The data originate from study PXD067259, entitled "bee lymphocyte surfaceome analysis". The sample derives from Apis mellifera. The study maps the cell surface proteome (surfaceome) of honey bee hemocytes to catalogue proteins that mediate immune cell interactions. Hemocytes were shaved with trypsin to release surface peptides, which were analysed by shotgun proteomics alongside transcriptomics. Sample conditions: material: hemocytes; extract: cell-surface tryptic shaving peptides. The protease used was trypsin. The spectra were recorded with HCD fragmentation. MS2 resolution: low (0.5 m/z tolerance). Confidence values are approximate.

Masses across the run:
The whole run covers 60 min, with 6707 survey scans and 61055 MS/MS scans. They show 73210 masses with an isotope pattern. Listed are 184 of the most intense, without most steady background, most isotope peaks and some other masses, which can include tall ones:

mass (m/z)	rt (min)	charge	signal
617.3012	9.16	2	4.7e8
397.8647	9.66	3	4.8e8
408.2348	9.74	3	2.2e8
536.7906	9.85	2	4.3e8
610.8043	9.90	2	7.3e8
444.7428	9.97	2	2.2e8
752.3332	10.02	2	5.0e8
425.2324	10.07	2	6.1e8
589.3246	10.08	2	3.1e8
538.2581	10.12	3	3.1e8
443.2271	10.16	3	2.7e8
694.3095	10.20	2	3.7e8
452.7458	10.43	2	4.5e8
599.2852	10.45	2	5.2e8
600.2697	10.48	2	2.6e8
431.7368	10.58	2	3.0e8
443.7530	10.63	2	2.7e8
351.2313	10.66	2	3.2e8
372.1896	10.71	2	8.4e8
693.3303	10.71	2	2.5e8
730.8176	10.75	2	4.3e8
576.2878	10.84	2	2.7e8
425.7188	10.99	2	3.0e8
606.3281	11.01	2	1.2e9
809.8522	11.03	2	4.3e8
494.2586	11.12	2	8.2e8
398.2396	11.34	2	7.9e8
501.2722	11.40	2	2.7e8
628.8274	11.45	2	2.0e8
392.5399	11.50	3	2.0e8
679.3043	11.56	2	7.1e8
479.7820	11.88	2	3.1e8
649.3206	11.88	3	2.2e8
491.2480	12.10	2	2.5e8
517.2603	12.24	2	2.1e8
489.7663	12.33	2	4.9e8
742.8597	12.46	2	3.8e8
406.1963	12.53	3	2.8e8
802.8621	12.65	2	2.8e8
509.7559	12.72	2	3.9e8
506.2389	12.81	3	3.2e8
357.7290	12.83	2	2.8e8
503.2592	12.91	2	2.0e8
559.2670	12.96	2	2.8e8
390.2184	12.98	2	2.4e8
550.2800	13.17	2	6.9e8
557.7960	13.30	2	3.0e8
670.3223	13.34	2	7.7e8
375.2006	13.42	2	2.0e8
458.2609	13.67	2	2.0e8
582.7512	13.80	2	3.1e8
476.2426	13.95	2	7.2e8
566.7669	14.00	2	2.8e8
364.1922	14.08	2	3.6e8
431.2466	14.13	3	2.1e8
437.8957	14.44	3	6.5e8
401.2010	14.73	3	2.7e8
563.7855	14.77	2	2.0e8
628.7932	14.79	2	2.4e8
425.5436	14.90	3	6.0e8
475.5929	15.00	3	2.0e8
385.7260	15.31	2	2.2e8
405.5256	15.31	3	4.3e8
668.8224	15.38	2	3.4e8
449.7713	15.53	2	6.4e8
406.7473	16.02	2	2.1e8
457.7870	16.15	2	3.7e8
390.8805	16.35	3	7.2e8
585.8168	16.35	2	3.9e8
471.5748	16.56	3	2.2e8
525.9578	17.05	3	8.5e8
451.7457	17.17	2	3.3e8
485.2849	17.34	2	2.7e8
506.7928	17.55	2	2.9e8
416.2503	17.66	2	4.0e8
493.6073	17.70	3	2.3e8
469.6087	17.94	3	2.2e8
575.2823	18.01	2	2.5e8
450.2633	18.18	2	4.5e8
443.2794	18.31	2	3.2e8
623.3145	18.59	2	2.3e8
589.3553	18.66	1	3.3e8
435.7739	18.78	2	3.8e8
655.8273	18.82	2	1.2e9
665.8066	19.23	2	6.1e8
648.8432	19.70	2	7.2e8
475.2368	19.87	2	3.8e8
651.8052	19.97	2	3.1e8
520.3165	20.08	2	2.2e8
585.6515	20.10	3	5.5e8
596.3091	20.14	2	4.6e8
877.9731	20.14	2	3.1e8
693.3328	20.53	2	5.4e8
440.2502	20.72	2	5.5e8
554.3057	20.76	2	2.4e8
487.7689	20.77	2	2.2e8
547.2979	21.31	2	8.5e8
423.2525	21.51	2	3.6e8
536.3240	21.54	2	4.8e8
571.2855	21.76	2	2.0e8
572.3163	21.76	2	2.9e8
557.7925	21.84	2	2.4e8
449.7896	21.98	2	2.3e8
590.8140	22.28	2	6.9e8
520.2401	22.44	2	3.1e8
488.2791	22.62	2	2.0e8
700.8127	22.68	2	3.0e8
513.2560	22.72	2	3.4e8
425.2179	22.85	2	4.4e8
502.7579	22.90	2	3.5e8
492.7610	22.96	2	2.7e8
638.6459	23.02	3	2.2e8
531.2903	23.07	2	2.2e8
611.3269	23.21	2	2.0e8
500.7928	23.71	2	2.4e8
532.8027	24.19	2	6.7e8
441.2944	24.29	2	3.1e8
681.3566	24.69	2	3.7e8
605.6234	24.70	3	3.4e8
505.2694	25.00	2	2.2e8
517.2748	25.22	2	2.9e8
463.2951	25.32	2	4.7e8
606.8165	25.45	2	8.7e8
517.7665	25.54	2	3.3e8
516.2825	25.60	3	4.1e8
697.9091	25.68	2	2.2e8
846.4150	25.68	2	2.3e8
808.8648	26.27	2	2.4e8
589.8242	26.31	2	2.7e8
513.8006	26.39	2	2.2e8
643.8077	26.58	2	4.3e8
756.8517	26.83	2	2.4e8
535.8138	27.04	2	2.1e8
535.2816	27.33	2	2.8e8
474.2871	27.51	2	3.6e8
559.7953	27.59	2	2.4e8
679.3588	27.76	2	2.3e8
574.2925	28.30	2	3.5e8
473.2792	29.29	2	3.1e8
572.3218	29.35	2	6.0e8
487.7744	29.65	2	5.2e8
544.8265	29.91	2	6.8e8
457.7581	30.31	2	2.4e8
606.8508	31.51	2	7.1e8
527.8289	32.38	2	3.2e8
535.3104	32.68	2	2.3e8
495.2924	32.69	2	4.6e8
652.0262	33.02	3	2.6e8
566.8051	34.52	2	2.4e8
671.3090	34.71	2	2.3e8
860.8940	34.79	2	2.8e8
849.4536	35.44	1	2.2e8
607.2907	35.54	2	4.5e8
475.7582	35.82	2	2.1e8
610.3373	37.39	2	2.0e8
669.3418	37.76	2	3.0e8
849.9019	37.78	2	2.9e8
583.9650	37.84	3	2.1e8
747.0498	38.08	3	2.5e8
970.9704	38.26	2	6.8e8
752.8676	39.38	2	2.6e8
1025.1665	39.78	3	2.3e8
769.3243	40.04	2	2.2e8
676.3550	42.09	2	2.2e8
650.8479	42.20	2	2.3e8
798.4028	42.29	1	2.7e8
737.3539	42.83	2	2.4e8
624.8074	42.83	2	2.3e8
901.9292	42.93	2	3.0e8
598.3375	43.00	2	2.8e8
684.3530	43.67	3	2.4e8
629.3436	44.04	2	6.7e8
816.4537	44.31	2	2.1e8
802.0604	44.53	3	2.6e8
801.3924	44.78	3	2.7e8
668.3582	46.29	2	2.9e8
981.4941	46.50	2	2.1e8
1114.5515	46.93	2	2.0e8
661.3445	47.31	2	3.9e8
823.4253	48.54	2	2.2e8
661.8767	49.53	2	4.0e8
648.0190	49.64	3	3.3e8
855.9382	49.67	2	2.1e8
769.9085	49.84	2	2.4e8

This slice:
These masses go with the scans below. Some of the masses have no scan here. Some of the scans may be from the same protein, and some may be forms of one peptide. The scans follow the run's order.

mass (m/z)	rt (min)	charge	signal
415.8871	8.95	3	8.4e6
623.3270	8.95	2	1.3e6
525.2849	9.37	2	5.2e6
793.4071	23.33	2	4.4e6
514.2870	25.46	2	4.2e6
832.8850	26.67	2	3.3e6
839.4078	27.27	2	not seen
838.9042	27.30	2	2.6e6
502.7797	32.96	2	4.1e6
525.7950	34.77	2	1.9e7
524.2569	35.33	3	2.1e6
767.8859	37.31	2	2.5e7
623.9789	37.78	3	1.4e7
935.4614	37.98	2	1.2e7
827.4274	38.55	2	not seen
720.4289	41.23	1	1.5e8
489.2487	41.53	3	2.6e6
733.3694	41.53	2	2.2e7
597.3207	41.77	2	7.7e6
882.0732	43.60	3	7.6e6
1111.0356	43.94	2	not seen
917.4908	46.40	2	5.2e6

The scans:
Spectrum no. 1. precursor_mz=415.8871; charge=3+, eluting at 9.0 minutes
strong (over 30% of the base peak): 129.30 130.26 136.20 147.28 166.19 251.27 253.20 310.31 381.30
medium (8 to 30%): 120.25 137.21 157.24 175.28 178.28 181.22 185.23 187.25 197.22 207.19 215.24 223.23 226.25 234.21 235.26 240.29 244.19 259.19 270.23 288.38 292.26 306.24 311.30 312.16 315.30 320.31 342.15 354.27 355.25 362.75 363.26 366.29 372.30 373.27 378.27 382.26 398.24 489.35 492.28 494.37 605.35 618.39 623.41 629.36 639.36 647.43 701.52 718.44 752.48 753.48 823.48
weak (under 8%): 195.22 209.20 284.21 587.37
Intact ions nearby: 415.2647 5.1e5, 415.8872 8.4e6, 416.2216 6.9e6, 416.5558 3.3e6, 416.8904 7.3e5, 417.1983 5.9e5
ID: IHDKEEIAYK
Conf.: confident, 99%
Alternatives: none in contention
Protein: Alpha-2-macroglobulin receptor-associated protein (411533, A0A7M7R552)
Assignments:
- y1-18, 129.30
- imm(Y), 136.20
- y1, 147.28
- a2, 223.23
- b2, 251.27
- y2-18, 292.26
- y2, 310.31
- y3-18, 363.26
- b3, 366.29
- y3, 381.30
- y3 iso1, 382.26
- y4 or b4, 494.37
- y5 or b5, 623.41
- y6 or b6, 752.48

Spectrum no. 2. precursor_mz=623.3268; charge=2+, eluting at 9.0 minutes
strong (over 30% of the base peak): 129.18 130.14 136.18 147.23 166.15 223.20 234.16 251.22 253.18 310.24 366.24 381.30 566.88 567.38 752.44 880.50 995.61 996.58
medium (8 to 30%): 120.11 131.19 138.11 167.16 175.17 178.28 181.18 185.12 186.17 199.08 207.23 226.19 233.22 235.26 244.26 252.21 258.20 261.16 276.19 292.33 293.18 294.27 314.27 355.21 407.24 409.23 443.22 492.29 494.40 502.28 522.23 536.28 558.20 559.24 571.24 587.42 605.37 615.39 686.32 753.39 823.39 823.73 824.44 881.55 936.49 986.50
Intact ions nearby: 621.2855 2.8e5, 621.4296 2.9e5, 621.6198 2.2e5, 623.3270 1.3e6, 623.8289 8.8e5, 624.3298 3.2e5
The same neutral mass as scan 1, at another charge and at about the same time. Recurring here: that scan's b2, b3, y1, y2 and y3.
ID: IHDKEEIAYK
Conf.: confident, 99%
Alternatives: none in contention
Protein: Alpha-2-macroglobulin receptor-associated protein (411533, A0A7M7R552)
Assignments:
- y1-18, 129.18
- imm(Y), 136.18
- y1, 147.23
- a2, 223.20
- b2-18, 233.22
- b2, 251.22
- y2-18, 292.33
- y2, 310.24
- b3, 366.24
- y3, 381.30
- y4 or b4, 494.40
- y9(2+), 566.88
- b5-18 or y5-18, 605.37
- y6, 752.44
- y6 iso1, 753.39
- y7, 880.50
- y7 iso1, 881.55
- b8, 936.49
- y8, 995.61
- y8 iso1, 996.58

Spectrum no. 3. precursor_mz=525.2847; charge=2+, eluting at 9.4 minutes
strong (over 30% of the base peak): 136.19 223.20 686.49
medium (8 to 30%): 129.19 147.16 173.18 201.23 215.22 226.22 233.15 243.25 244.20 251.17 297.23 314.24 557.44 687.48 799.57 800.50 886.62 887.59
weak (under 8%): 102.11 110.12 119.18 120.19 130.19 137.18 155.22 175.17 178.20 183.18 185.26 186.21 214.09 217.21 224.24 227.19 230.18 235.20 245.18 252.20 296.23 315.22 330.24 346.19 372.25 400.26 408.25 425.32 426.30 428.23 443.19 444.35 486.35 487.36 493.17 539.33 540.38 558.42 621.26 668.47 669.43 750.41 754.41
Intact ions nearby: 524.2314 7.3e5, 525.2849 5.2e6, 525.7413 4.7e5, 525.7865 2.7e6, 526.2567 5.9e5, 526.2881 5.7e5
ID: YSIEANKPK
Conf.: confident, 99%
Alternatives: none in contention
Protein: Alpha-2-macroglobulin receptor-associated protein (411533, A0A7M7R552)
Assignments:
- y1-18, 129.19
- y1, 147.16
- a2, 223.20
- y2-18, 226.22
- b2-18, 233.15
- y2, 244.20
- b2, 251.17
- b3-18, 346.19
- y3, 372.25
- y4, 486.35
- y5-17, 540.38
- y5, 557.44
- y5 iso1, 558.42
- y6-18, 668.47
- y6, 686.49
- y6 iso1, 687.48
- y7, 799.57
- y7 iso1, 800.50
- y8, 886.62
- y8 iso1, 887.59

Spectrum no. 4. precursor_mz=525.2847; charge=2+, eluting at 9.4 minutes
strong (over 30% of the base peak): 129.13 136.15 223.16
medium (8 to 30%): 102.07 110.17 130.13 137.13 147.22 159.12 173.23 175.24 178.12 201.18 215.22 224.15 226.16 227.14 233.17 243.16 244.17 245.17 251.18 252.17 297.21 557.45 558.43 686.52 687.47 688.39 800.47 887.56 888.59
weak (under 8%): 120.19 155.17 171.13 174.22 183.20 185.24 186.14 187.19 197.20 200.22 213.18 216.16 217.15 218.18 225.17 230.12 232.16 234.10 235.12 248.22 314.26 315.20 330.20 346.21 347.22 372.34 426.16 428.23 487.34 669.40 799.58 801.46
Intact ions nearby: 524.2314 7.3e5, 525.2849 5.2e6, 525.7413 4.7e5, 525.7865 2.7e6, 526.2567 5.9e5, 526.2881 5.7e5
Same precursor as scan 3 and at about the same time. The peaks in common include scan 3's b2, y1, y2, y3, y5, y6 and y7.
ID: YSIEANKPK
Conf.: confident, 99%
Alternatives: none in contention
Protein: Alpha-2-macroglobulin receptor-associated protein (411533, A0A7M7R552)
Assignments:
- y1-18, 129.13
- y1, 147.22
- a2, 223.16
- y2-18, 226.16
- b2-18, 233.17
- y2, 244.17
- b2, 251.18
- b3-18, 346.21
- y3, 372.34
- y5, 557.45
- y6-17, 669.40
- y6, 686.52
- y7, 799.58

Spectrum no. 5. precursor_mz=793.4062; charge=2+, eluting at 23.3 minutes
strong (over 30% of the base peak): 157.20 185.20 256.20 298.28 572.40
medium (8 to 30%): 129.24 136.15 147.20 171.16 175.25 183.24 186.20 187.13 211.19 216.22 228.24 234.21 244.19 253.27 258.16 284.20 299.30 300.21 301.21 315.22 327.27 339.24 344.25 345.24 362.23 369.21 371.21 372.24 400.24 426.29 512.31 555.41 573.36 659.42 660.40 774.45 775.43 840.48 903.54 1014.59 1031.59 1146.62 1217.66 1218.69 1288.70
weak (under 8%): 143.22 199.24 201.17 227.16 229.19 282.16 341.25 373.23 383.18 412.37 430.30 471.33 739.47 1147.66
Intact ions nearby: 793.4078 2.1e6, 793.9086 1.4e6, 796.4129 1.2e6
ID: IALAADQEDSPLQSK
Conf.: confident, 99%
Alternatives: none in contention
Protein: NPC intracellular cholesterol transporter 1 isoform X1 (LOC552375, A0A7M7MRQ0)
Assignments:
- y1-18, 129.24
- y1, 147.20
- a2, 157.20
- b2, 185.20
- y2-18, 216.22
- y2, 234.21
- b3, 298.28
- a4, 341.25
- y3-18, 344.25
- y3-17, 345.24
- y3, 362.23
- b4, 369.21
- a5, 412.37
- b6, 555.41
- y5, 572.40
- y5 iso1, 573.36
- y6, 659.42
- y6 iso1, 660.40
- y7, 774.45
- y7 iso1, 775.43
- y8, 903.54
- b10, 1014.59
- y9, 1031.59
- y10, 1146.62
- y10 iso1, 1147.66
- y11, 1217.66
- y11 iso1, 1218.69
- y12, 1288.70

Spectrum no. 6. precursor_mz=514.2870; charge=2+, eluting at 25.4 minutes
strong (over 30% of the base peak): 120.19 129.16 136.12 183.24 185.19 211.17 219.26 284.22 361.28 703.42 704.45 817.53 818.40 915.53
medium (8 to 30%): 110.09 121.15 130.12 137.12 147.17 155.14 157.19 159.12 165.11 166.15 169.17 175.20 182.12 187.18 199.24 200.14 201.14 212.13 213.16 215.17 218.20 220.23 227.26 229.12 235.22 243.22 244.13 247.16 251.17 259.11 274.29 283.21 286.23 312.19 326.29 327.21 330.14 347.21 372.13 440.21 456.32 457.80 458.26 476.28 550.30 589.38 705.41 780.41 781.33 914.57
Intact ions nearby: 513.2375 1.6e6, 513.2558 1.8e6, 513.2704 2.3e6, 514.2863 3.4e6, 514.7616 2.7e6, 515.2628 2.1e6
ID: LPLDLEEAK
Conf.: confident, 99%
Alternatives: none in contention
Protein: Transmembrane protein 41B isoform X1 (409411, A0A7M7LLR8)
Assignments:
- y1-18, 129.16
- y1, 147.17
- a2, 183.24
- y2-18, 200.14
- b2, 211.17
- y2, 218.20
- y3, 347.21
- y8(2+), 457.80
- y4, 476.28
- y5, 589.38
- y6, 704.45
- y6 iso1, 705.41
- y7, 817.53
- y8, 914.57

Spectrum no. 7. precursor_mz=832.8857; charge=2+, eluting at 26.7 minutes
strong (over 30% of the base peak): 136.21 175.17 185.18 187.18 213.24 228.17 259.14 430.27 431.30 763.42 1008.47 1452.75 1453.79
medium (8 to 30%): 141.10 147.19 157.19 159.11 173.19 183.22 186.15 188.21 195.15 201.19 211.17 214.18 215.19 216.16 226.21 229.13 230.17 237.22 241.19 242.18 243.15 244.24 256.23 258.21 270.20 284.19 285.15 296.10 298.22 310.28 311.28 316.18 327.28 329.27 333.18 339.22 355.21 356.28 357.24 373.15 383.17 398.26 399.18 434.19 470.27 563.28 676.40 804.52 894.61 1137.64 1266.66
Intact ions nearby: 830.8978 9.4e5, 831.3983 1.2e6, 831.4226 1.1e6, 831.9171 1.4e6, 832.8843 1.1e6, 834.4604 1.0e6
ID: LVGEEENMSLEQMR
Conf.: confident, 99%
Alternatives: none in contention
Protein: Double-strand-break repair protein rad21 homolog (411619, A0A7M7LN20)
Assignments:
- y1-18, 157.19
- y1, 175.17
- a2, 185.18
- b2-18, 195.15
- b2, 213.24
- b3, 270.20
- b4, 399.18
- y3, 434.19
- y4, 563.28
- y5, 676.40
- y6, 763.42
- y7, 894.61
- y8, 1008.47
- y9, 1137.64
- y10, 1266.66
- y12, 1452.75
- y12 iso1, 1453.79

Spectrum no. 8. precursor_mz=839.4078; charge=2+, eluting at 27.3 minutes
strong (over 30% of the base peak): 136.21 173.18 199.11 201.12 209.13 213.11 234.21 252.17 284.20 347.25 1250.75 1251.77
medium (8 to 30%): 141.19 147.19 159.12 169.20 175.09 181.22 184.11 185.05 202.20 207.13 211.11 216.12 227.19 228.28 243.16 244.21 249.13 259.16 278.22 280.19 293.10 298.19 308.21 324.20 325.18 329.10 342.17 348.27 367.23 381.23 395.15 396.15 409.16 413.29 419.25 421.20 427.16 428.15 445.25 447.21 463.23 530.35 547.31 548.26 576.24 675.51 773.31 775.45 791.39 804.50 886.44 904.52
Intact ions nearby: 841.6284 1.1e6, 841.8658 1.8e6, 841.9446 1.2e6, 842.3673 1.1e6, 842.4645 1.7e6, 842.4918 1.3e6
ID: EPAEPDAYEQSILSK selected as M+1
Conf.: confident, 99%
Alternatives: none in contention
Protein: Double-strand-break repair protein rad21 homolog (411619, A0A7M7LN20)
Assignments:
- imm(Y), 136.21
- y1, 147.19
- a2, 199.11
- b2-18, 209.13
- b2, 227.19
- y2, 234.21
- b3-18, 280.19
- b3, 298.19
- y3, 347.25
- b4-18, 409.16
- b4, 427.16
- y5-17, 530.35
- y5, 547.31
- y6, 675.51
- y7, 804.50
- y11, 1250.75
- y11 iso1, 1251.77

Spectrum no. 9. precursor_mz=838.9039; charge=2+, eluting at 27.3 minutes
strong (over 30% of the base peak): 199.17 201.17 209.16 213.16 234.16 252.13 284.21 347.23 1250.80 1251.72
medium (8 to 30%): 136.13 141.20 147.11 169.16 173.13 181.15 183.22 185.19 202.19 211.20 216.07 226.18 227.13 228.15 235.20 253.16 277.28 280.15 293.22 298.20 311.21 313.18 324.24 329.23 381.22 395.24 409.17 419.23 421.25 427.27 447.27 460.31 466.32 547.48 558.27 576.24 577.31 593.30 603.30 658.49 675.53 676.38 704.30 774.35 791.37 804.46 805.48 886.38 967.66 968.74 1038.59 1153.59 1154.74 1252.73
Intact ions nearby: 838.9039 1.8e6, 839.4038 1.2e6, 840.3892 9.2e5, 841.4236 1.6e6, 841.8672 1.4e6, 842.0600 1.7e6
ID: EPAEPDAYEQSILSK
Conf.: confident, 99%
Alternatives: none in contention
Protein: Double-strand-break repair protein rad21 homolog (411619, A0A7M7LN20)
Assignments:
- imm(Y), 136.13
- y1, 147.11
- a2, 199.17
- b2-18, 209.16
- b2, 227.13
- y2, 234.16
- b3-18, 280.15
- b3, 298.20
- y3-18, 329.23
- y3, 347.23
- b4-18, 409.17
- b4, 427.27
- y4, 460.31
- y5, 547.48
- y6, 675.53
- y7, 804.46
- y8, 967.66
- y8 iso1, 968.74
- y9, 1038.59
- y10, 1153.59
- y11, 1250.80
- y11 iso1, 1251.72

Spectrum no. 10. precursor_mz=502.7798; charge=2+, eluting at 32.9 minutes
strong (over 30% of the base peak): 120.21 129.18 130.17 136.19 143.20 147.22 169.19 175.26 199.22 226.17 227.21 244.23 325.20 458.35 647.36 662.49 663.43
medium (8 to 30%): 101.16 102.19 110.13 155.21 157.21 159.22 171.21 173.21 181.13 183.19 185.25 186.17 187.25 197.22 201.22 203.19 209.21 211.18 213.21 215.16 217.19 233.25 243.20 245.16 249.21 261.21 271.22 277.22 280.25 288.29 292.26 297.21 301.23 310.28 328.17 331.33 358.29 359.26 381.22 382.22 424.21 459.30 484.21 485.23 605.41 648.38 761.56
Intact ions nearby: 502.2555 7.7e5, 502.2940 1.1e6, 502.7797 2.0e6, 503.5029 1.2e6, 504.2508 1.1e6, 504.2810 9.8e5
ID: ENVGFGLLR
Conf.: confident, 99%
Alternatives: none in contention
Protein: Ragulator complex protein LAMTOR2 homolog (LOC724446, A0A7M7MQK3)
Assignments:
- a1, 102.19
- imm(F), 120.21
- y1-18, 157.21
- y1, 175.26
- b2-18, 226.17
- b2, 244.23
- y2-17, 271.22
- y2, 288.29
- b3-18, 325.20
- b4-18, 382.22
- y4, 458.35
- y4 iso1, 459.30
- y5, 605.41
- y6, 662.49
- y6 iso1, 663.43
- y7, 761.56

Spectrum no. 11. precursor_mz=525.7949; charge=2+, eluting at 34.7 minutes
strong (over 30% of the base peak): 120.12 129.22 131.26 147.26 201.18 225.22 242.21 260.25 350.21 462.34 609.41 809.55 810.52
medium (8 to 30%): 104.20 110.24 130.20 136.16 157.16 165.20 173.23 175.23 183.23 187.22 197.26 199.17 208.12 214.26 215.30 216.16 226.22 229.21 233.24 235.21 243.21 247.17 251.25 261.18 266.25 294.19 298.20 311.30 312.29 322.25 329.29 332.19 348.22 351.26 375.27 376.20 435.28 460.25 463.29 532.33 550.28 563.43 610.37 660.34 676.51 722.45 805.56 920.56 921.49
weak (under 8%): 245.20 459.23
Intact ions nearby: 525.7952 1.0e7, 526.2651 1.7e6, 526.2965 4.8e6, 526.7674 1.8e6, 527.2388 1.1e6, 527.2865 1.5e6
ID: LQSIFSDLK
Conf.: confident, 99%
Alternatives: none in contention
Protein: Alpha-2-macroglobulin receptor-associated protein (411533, A0A7M7R552)
Assignments:
- imm(F), 120.12
- y1-18, 129.22
- y1, 147.26
- a2, 214.26
- b2-17, 225.22
- b2, 242.21
- y2, 260.25
- b3-18, 311.30
- b3, 329.29
- y3, 375.27
- y4, 462.34
- y5, 609.41
- y5 iso1, 610.37
- b6, 676.51
- y6, 722.45
- y7, 809.55
- y7 iso1, 810.52
- y8-17, 920.56
- y8-17 iso1, 921.49

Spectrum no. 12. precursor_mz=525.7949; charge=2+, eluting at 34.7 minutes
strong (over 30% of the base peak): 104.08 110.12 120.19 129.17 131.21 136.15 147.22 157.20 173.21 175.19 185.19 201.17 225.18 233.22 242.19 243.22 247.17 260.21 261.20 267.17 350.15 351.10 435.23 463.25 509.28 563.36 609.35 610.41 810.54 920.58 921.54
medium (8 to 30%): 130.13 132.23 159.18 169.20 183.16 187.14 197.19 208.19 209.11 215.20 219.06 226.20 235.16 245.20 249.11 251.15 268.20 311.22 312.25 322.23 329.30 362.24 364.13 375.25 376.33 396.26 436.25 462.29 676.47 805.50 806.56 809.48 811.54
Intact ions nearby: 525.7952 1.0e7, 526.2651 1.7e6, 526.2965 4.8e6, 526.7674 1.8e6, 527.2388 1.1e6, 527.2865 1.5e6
The same precursor as scan 11 and at about the same time. Recurring here: that scan's b3, b6, y1, y2, y3, y4, y5 and y7.
ID: LQSIFSDLK
Conf.: confident, 99%
Alternatives: none in contention
Protein: Alpha-2-macroglobulin receptor-associated protein (411533, A0A7M7R552)
Assignments:
- imm(F), 120.19
- y1-18, 129.17
- y1, 147.22
- b2-17, 225.18
- b2, 242.19
- y2, 260.21
- b3-18, 311.22
- b3, 329.30
- y3, 375.25
- y4, 462.29
- y5, 609.35
- b6, 676.47
- y7, 809.48

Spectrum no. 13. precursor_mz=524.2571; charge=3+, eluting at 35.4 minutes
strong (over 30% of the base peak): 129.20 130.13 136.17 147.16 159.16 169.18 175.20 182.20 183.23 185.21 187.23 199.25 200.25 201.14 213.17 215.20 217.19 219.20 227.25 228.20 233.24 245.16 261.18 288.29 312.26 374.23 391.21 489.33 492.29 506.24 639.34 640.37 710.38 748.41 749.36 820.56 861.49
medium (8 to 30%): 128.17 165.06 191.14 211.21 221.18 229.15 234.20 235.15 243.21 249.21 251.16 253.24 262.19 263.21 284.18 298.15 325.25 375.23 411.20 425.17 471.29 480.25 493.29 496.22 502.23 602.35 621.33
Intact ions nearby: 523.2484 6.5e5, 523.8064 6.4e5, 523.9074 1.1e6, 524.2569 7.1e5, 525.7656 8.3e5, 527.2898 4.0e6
ID: KPEFMDIAFTSER
Conf.: confident, 99%
Alternatives: none in contention
Protein: NPC intracellular cholesterol transporter 1 isoform X1 (LOC552375, A0A7M7MRQ0)
Assignments:
- y1, 175.20
- y3, 391.21
- y4, 492.29
- y4 iso1, 493.29
- b4, 502.23
- y5-18, 621.33
- y5, 639.34
- y5 iso1, 640.37
- y6, 710.38
- b6, 748.41
- b6 iso1, 749.36
- b7, 861.49

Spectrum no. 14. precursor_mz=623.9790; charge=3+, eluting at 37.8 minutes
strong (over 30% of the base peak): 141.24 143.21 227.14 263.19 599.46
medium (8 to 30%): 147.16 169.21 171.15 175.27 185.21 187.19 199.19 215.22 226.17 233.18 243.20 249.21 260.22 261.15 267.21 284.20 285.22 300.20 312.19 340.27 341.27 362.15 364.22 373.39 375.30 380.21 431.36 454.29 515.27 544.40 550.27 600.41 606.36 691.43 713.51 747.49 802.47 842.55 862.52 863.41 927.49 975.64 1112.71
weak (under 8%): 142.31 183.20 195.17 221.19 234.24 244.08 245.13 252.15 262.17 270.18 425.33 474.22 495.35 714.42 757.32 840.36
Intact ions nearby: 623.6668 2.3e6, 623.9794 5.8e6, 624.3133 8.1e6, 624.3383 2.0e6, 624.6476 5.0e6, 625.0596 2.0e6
ID: GLLEHFDDTENPELLK
Conf.: confident, 99%
Alternatives: none in contention
Protein: Alpha-2-macroglobulin receptor-associated protein (411533, A0A7M7R552)
Assignments:
- a2, 143.21
- y1, 147.16
- b2, 171.15
- y3(2+), 187.19
- y2-17, 243.20
- y2, 260.22
- b3, 284.20
- y5(2+), 300.20
- y3, 373.39
- b5, 550.27
- y5, 599.46
- y5 iso1, 600.41
- y6, 713.51
- y6 iso1, 714.42
- y7, 842.55
- b15(2+), 862.52
- b8, 927.49

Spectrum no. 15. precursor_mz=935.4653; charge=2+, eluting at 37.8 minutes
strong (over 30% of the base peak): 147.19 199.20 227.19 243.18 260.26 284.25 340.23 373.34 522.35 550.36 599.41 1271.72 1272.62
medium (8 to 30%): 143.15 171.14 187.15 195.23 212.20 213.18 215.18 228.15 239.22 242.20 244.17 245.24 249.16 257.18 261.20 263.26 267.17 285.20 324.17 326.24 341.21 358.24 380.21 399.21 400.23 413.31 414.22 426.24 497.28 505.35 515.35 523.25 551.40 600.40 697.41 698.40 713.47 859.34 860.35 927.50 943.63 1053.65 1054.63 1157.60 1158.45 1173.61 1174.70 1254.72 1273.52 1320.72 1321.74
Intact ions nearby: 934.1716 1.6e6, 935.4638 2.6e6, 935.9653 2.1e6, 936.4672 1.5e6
The same neutral mass as scan 14, at another charge and at about the same time. Shared peaks include scan 14's b3, b5, b8, y1, y2, y3, y5 and y6.
ID: GLLEHFDDTENPELLK
Conf.: confident, 99%
Alternatives: none in contention
Protein: Alpha-2-macroglobulin receptor-associated protein (411533, A0A7M7R552)
Assignments:
- a2, 143.15
- y1, 147.19
- b2, 171.14
- y2-18, 242.20
- y2, 260.26
- b3, 284.25
- y3, 373.34
- b4, 413.31
- a5, 522.35
- b5, 550.36
- b5 iso1, 551.40
- y5, 599.41
- y5 iso1, 600.40
- b6, 697.41
- y6, 713.47
- b8, 927.50
- y8, 943.63
- b10, 1157.60
- b10 iso1, 1158.45
- y10, 1173.61
- y10 iso1, 1174.70
- b11, 1271.72
- b11 iso1, 1272.62
- y11, 1320.72
- y11 iso1, 1321.74

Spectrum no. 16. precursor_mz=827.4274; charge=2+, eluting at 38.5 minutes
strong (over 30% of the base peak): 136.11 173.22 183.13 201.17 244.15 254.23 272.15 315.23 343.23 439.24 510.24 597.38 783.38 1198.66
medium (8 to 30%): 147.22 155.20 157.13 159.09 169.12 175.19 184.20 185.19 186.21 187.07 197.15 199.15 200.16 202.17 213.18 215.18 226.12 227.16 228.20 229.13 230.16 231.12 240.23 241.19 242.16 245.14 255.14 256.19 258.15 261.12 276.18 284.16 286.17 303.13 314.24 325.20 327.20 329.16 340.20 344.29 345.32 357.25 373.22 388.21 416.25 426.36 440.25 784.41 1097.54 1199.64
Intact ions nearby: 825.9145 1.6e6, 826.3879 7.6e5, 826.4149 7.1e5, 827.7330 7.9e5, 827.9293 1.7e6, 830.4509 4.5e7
ID: VTAAITSNIWSAYEK
Conf.: confident, 99%
Alternatives: none in contention
Protein: Ragulator complex protein LAMTOR2 homolog (LOC724446, A0A7M7MQK3)
Assignments:
- imm(Y), 136.11
- y1, 147.22
- imm(W), 159.09
- a2, 173.22
- b2-18, 183.13
- b2, 201.17
- a3, 244.15
- b3-18, 254.23
- y2-18, 258.15
- b3, 272.15
- y2, 276.18
- a4, 315.23
- b4-18, 325.20
- b4, 343.23
- y3, 439.24
- y4, 510.24
- y5, 597.38
- y6, 783.38
- y6 iso1, 784.41
- y9, 1097.54
- y10, 1198.66
- y10 iso1, 1199.64

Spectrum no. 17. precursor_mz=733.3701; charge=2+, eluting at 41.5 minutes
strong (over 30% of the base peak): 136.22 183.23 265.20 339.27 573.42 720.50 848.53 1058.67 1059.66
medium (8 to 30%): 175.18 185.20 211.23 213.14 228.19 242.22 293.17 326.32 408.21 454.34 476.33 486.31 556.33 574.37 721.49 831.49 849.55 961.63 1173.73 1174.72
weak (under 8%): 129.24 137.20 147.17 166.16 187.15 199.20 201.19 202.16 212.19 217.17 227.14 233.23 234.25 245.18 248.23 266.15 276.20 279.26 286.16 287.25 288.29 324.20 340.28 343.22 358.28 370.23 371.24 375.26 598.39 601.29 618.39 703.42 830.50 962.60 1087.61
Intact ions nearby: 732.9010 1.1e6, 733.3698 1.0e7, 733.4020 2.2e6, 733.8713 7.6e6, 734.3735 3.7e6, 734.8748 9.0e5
ID: YEDPLQFPTSLR
Conf.: confident, 99%
Alternatives: none in contention
Protein: Alpha-2-macroglobulin receptor-associated protein (411533, A0A7M7R552)
Assignments:
- y1, 175.18
- a2, 265.20
- b2-17, 276.20
- y2, 288.29
- b2, 293.17
- y3-17, 358.28
- y3, 375.26
- b3, 408.21
- y4, 476.33
- y5-17, 556.33
- y5, 573.42
- y5 iso1, 574.37
- b5-17, 601.29
- b5, 618.39
- y6-17, 703.42
- y6, 720.50
- y6 iso1, 721.49
- y7-18, 830.50
- y7-17, 831.49
- y7, 848.53
- y7 iso1, 849.55
- y8, 961.63
- y9, 1058.67
- y9 iso1, 1059.66
- y10, 1173.73
- y10 iso1, 1174.72

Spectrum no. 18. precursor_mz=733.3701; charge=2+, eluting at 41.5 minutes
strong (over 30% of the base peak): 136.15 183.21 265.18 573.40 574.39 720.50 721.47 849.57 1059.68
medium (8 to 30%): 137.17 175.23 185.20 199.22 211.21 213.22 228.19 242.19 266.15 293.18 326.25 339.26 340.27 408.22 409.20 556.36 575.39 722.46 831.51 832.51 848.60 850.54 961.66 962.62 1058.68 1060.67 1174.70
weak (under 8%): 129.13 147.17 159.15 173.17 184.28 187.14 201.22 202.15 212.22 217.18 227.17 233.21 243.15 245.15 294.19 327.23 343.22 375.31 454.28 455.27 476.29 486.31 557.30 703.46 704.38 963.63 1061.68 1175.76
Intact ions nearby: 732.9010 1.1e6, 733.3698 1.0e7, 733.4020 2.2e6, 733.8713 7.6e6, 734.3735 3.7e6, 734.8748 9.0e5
Same precursor as scan 17 and at about the same time. Shared peaks include that scan's y1, y3, y4, y5, y6, y7, y8 and y9.
ID: YEDPLQFPTSLR
Conf.: confident, 99%
Alternatives: none in contention
Protein: Alpha-2-macroglobulin receptor-associated protein (411533, A0A7M7R552)
Assignments:
- y1, 175.23
- a2, 265.18
- b2, 293.18
- y3, 375.31
- b3, 408.22
- y4, 476.29
- y5-17, 556.36
- y5, 573.40
- y6-17, 703.46
- y6, 720.50
- y7-17, 831.51
- y7, 848.60
- y8, 961.66
- y9, 1058.68

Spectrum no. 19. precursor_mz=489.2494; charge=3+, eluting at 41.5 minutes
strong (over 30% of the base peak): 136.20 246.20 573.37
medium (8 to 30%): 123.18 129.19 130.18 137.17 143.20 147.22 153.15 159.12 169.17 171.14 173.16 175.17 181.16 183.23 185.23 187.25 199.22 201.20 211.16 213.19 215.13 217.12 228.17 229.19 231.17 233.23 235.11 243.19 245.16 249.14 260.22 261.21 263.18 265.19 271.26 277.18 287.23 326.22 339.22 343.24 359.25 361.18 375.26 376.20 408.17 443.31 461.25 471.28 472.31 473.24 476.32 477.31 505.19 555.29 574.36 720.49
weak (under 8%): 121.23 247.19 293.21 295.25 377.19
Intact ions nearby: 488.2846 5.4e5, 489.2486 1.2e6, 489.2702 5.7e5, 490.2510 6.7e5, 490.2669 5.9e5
Same neutral mass as scan 17, at another charge and at about the same time. Shared peaks include scan 17's b2, b3, y1, y3, y4, y5 and y6.
ID: YEDPLQFPTSLR
Conf.: confident, 99%
Alternatives: none in contention
Protein: Alpha-2-macroglobulin receptor-associated protein (411533, A0A7M7R552)
Assignments:
- imm(Y), 136.20
- y1, 175.17
- a2, 265.19
- b2, 293.21
- y3, 375.26
- b3, 408.17
- y4, 476.32
- y4 iso1, 477.31
- b4, 505.19
- y5, 573.37
- y5 iso1, 574.36
- y6, 720.49

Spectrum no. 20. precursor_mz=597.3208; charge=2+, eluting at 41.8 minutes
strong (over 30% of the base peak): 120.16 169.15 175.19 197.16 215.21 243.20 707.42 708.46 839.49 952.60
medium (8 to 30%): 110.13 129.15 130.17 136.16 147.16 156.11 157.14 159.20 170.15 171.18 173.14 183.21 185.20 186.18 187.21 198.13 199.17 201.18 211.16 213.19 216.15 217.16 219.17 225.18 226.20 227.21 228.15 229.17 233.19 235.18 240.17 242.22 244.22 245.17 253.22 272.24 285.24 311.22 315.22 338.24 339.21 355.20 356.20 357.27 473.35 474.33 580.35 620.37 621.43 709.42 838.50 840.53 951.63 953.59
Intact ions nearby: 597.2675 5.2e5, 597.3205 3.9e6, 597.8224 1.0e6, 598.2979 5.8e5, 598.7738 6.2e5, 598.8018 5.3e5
ID: ELLMSFGQLR
Conf.: confident, 99%
Alternatives: none in contention
Protein: Splicing factor U2AF subunit (LOC550656, A0A7M7TFQ2)
Assignments:
- imm(F), 120.16
- y1-18, 157.14
- y1, 175.19
- a2, 215.21
- b2-18, 225.18
- b2, 243.20
- b3-18, 338.24
- b3, 356.20
- y4, 473.35
- y5, 620.37
- y6, 707.42
- y7, 838.50
- y8, 951.63

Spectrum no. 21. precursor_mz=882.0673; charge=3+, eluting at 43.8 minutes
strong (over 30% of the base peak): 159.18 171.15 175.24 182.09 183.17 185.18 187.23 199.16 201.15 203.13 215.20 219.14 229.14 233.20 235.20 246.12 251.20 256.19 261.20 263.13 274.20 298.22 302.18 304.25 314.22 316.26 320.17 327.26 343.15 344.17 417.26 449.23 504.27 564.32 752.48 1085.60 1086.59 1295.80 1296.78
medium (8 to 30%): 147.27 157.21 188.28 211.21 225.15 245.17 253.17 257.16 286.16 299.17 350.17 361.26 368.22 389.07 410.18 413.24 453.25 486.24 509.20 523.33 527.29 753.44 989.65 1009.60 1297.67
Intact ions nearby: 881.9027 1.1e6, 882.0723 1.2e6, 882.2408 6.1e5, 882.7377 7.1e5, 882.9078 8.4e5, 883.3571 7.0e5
ID: SSVISADDLPSGFDDEEQSTFIER
Conf.: probable, 90%
Alternatives: none in contention
Protein: NPC intracellular cholesterol transporter 1 isoform X1 (LOC552375, A0A7M7MRQ0)
Assignments:
- y1-18 or b2-18, 157.21
- y1, 175.24
- b3-18, 256.19
- b3, 274.20
- y2-18, 286.16
- y2, 304.25
- y3, 417.26
- b6-18, 527.29
- y4, 564.32
- y6, 752.48
- y6 iso1, 753.44
- y8, 1009.60

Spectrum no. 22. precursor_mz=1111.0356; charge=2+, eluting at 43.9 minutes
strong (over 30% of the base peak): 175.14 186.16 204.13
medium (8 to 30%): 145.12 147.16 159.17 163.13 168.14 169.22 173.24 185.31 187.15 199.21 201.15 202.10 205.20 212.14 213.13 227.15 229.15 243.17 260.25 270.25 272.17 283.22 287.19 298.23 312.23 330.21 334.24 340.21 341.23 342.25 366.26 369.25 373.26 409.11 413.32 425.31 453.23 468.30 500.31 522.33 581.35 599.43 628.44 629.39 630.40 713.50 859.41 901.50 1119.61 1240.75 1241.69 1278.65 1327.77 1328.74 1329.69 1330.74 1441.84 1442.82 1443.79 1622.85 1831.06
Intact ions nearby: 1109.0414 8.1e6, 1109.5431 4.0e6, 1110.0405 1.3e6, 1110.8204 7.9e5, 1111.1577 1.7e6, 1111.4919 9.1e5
Relative to scan 15, this peptide measures about 351.14 Da heavier. Recurring here: scan 15's y1, y2, y3, y5 and y6. Shifted by that mass: scan 15's b2 to 522.33 (b5 here), b5 to 901.50 (b8 here), b8 to 1278.65 (b11 here), b11 to 1622.85 (b14 here).
ID: STYGLLEHFDDTENPELLK
Conf.: confident, 99%
Alternatives: none in contention
Protein: Alpha-2-macroglobulin receptor-associated protein (411533, A0A7M7R552)
Assignments:
- y1, 147.16
- y2-17, 243.17
- y2, 260.25
- b3-18, 334.24
- y3, 373.26
- b4, 409.11
- b5, 522.33
- y5-18, 581.35
- y5, 599.43
- y6, 713.50
- b8, 901.50
- b11, 1278.65
- b14, 1622.85

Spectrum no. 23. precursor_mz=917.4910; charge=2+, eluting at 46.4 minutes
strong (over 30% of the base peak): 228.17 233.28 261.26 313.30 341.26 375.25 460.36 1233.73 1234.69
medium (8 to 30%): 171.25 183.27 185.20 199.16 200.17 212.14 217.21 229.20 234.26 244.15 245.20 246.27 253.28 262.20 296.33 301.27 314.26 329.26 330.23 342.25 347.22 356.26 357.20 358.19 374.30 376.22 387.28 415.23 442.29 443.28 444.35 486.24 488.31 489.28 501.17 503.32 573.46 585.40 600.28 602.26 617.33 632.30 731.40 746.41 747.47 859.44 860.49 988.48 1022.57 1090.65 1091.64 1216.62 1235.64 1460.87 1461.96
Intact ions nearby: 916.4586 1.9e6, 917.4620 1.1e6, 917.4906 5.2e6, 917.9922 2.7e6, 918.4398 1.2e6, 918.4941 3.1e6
ID: IFIGGLPNYLNEEQVK
Conf.: confident, 99%
Alternatives: none in contention
Protein: Splicing factor U2AF subunit (LOC550656, A0A7M7TFQ2)
Assignments:
- y2-18, 228.17
- a2, 233.28
- y2, 246.27
- b2, 261.26
- b3-18 or y3-18, 356.26
- y3 or b3, 374.30
- a5, 460.36
- b5, 488.31
- b5 iso1, 489.28
- y4, 503.32
- a6, 573.46
- y10(2+), 617.33
- y5, 632.30
- y6, 746.41
- y6 iso1, 747.47
- y7, 859.44
- y8, 1022.57
- y10-17, 1216.62
- y10, 1233.73
- y10 iso1, 1234.69
- y13 or b13, 1460.87

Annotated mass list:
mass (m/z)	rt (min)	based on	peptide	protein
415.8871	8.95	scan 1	IHDKEEIAYK	Alpha-2-macroglobulin receptor-associated protein (A0A7M7R552)
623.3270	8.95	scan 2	IHDKEEIAYK	Alpha-2-macroglobulin receptor-associated protein (A0A7M7R552)
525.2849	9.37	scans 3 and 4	YSIEANKPK	Alpha-2-macroglobulin receptor-associated protein (A0A7M7R552)
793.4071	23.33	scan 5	IALAADQEDSPLQSK	NPC intracellular cholesterol transporter 1 isoform X1 (A0A7M7MRQ0)
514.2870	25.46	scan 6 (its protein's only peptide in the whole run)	LPLDLEEAK	Transmembrane protein 41B isoform X1 (A0A7M7LLR8) (rests on one peptide)
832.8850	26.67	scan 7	LVGEEENMSLEQMR	Double-strand-break repair protein rad21 homolog (A0A7M7LN20)
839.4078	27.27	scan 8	EPAEPDAYEQSILSK selected as M+1	Double-strand-break repair protein rad21 homolog (A0A7M7LN20)
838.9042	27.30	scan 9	EPAEPDAYEQSILSK	Double-strand-break repair protein rad21 homolog (A0A7M7LN20)
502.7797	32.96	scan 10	ENVGFGLLR	Ragulator complex protein LAMTOR2 homolog (A0A7M7MQK3)
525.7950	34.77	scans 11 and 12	LQSIFSDLK	Alpha-2-macroglobulin receptor-associated protein (A0A7M7R552)
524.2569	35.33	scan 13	KPEFMDIAFTSER	NPC intracellular cholesterol transporter 1 isoform X1 (A0A7M7MRQ0)
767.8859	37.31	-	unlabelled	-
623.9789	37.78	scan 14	GLLEHFDDTENPELLK	Alpha-2-macroglobulin receptor-associated protein (A0A7M7R552)
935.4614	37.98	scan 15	GLLEHFDDTENPELLK	Alpha-2-macroglobulin receptor-associated protein (A0A7M7R552)
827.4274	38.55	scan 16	VTAAITSNIWSAYEK	Ragulator complex protein LAMTOR2 homolog (A0A7M7MQK3)
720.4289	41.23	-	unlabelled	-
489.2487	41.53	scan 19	YEDPLQFPTSLR	Alpha-2-macroglobulin receptor-associated protein (A0A7M7R552)
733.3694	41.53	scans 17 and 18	YEDPLQFPTSLR	Alpha-2-macroglobulin receptor-associated protein (A0A7M7R552)
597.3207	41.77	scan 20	ELLMSFGQLR	Splicing factor U2AF subunit (A0A7M7TFQ2)
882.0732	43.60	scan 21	SSVISADDLPSGFDDEEQSTFIER	NPC intracellular cholesterol transporter 1 isoform X1 (A0A7M7MRQ0)
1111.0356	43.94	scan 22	STYGLLEHFDDTENPELLK	Alpha-2-macroglobulin receptor-associated protein (A0A7M7R552)
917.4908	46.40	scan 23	IFIGGLPNYLNEEQVK	Splicing factor U2AF subunit (A0A7M7TFQ2)

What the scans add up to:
- Scans 1, 2, 3, 4, 11, 12, 14, 15, 17, 18, 19 and 22: 6 peptides of Alpha-2-macroglobulin receptor-associated protein (411533, A0A7M7R552). These scans cover residues 27-47, 74-92 and 118-136 of its 365 residues.
- Scans 5, 13 and 21: 3 peptides of NPC intracellular cholesterol transporter 1 isoform X1 (LOC552375, A0A7M7MRQ0). These scans cover residues 346-360, 362-385 and 657-669 of its 1381 residues.
- Scans 7, 8 and 9: 2 peptides of Double-strand-break repair protein rad21 homolog (411619, A0A7M7LN20). These scans cover residues 471-499 of its 773 residues.
- Scans 10 and 16: 2 peptides of Ragulator complex protein LAMTOR2 homolog (LOC724446, A0A7M7MQK3). These scans cover residues 44-58 and 97-105 of its 126 residues.
- Scans 20 and 23: 2 peptides of Splicing factor U2AF subunit (LOC550656, A0A7M7TFQ2). These scans cover residues 227-252 of its 432 residues.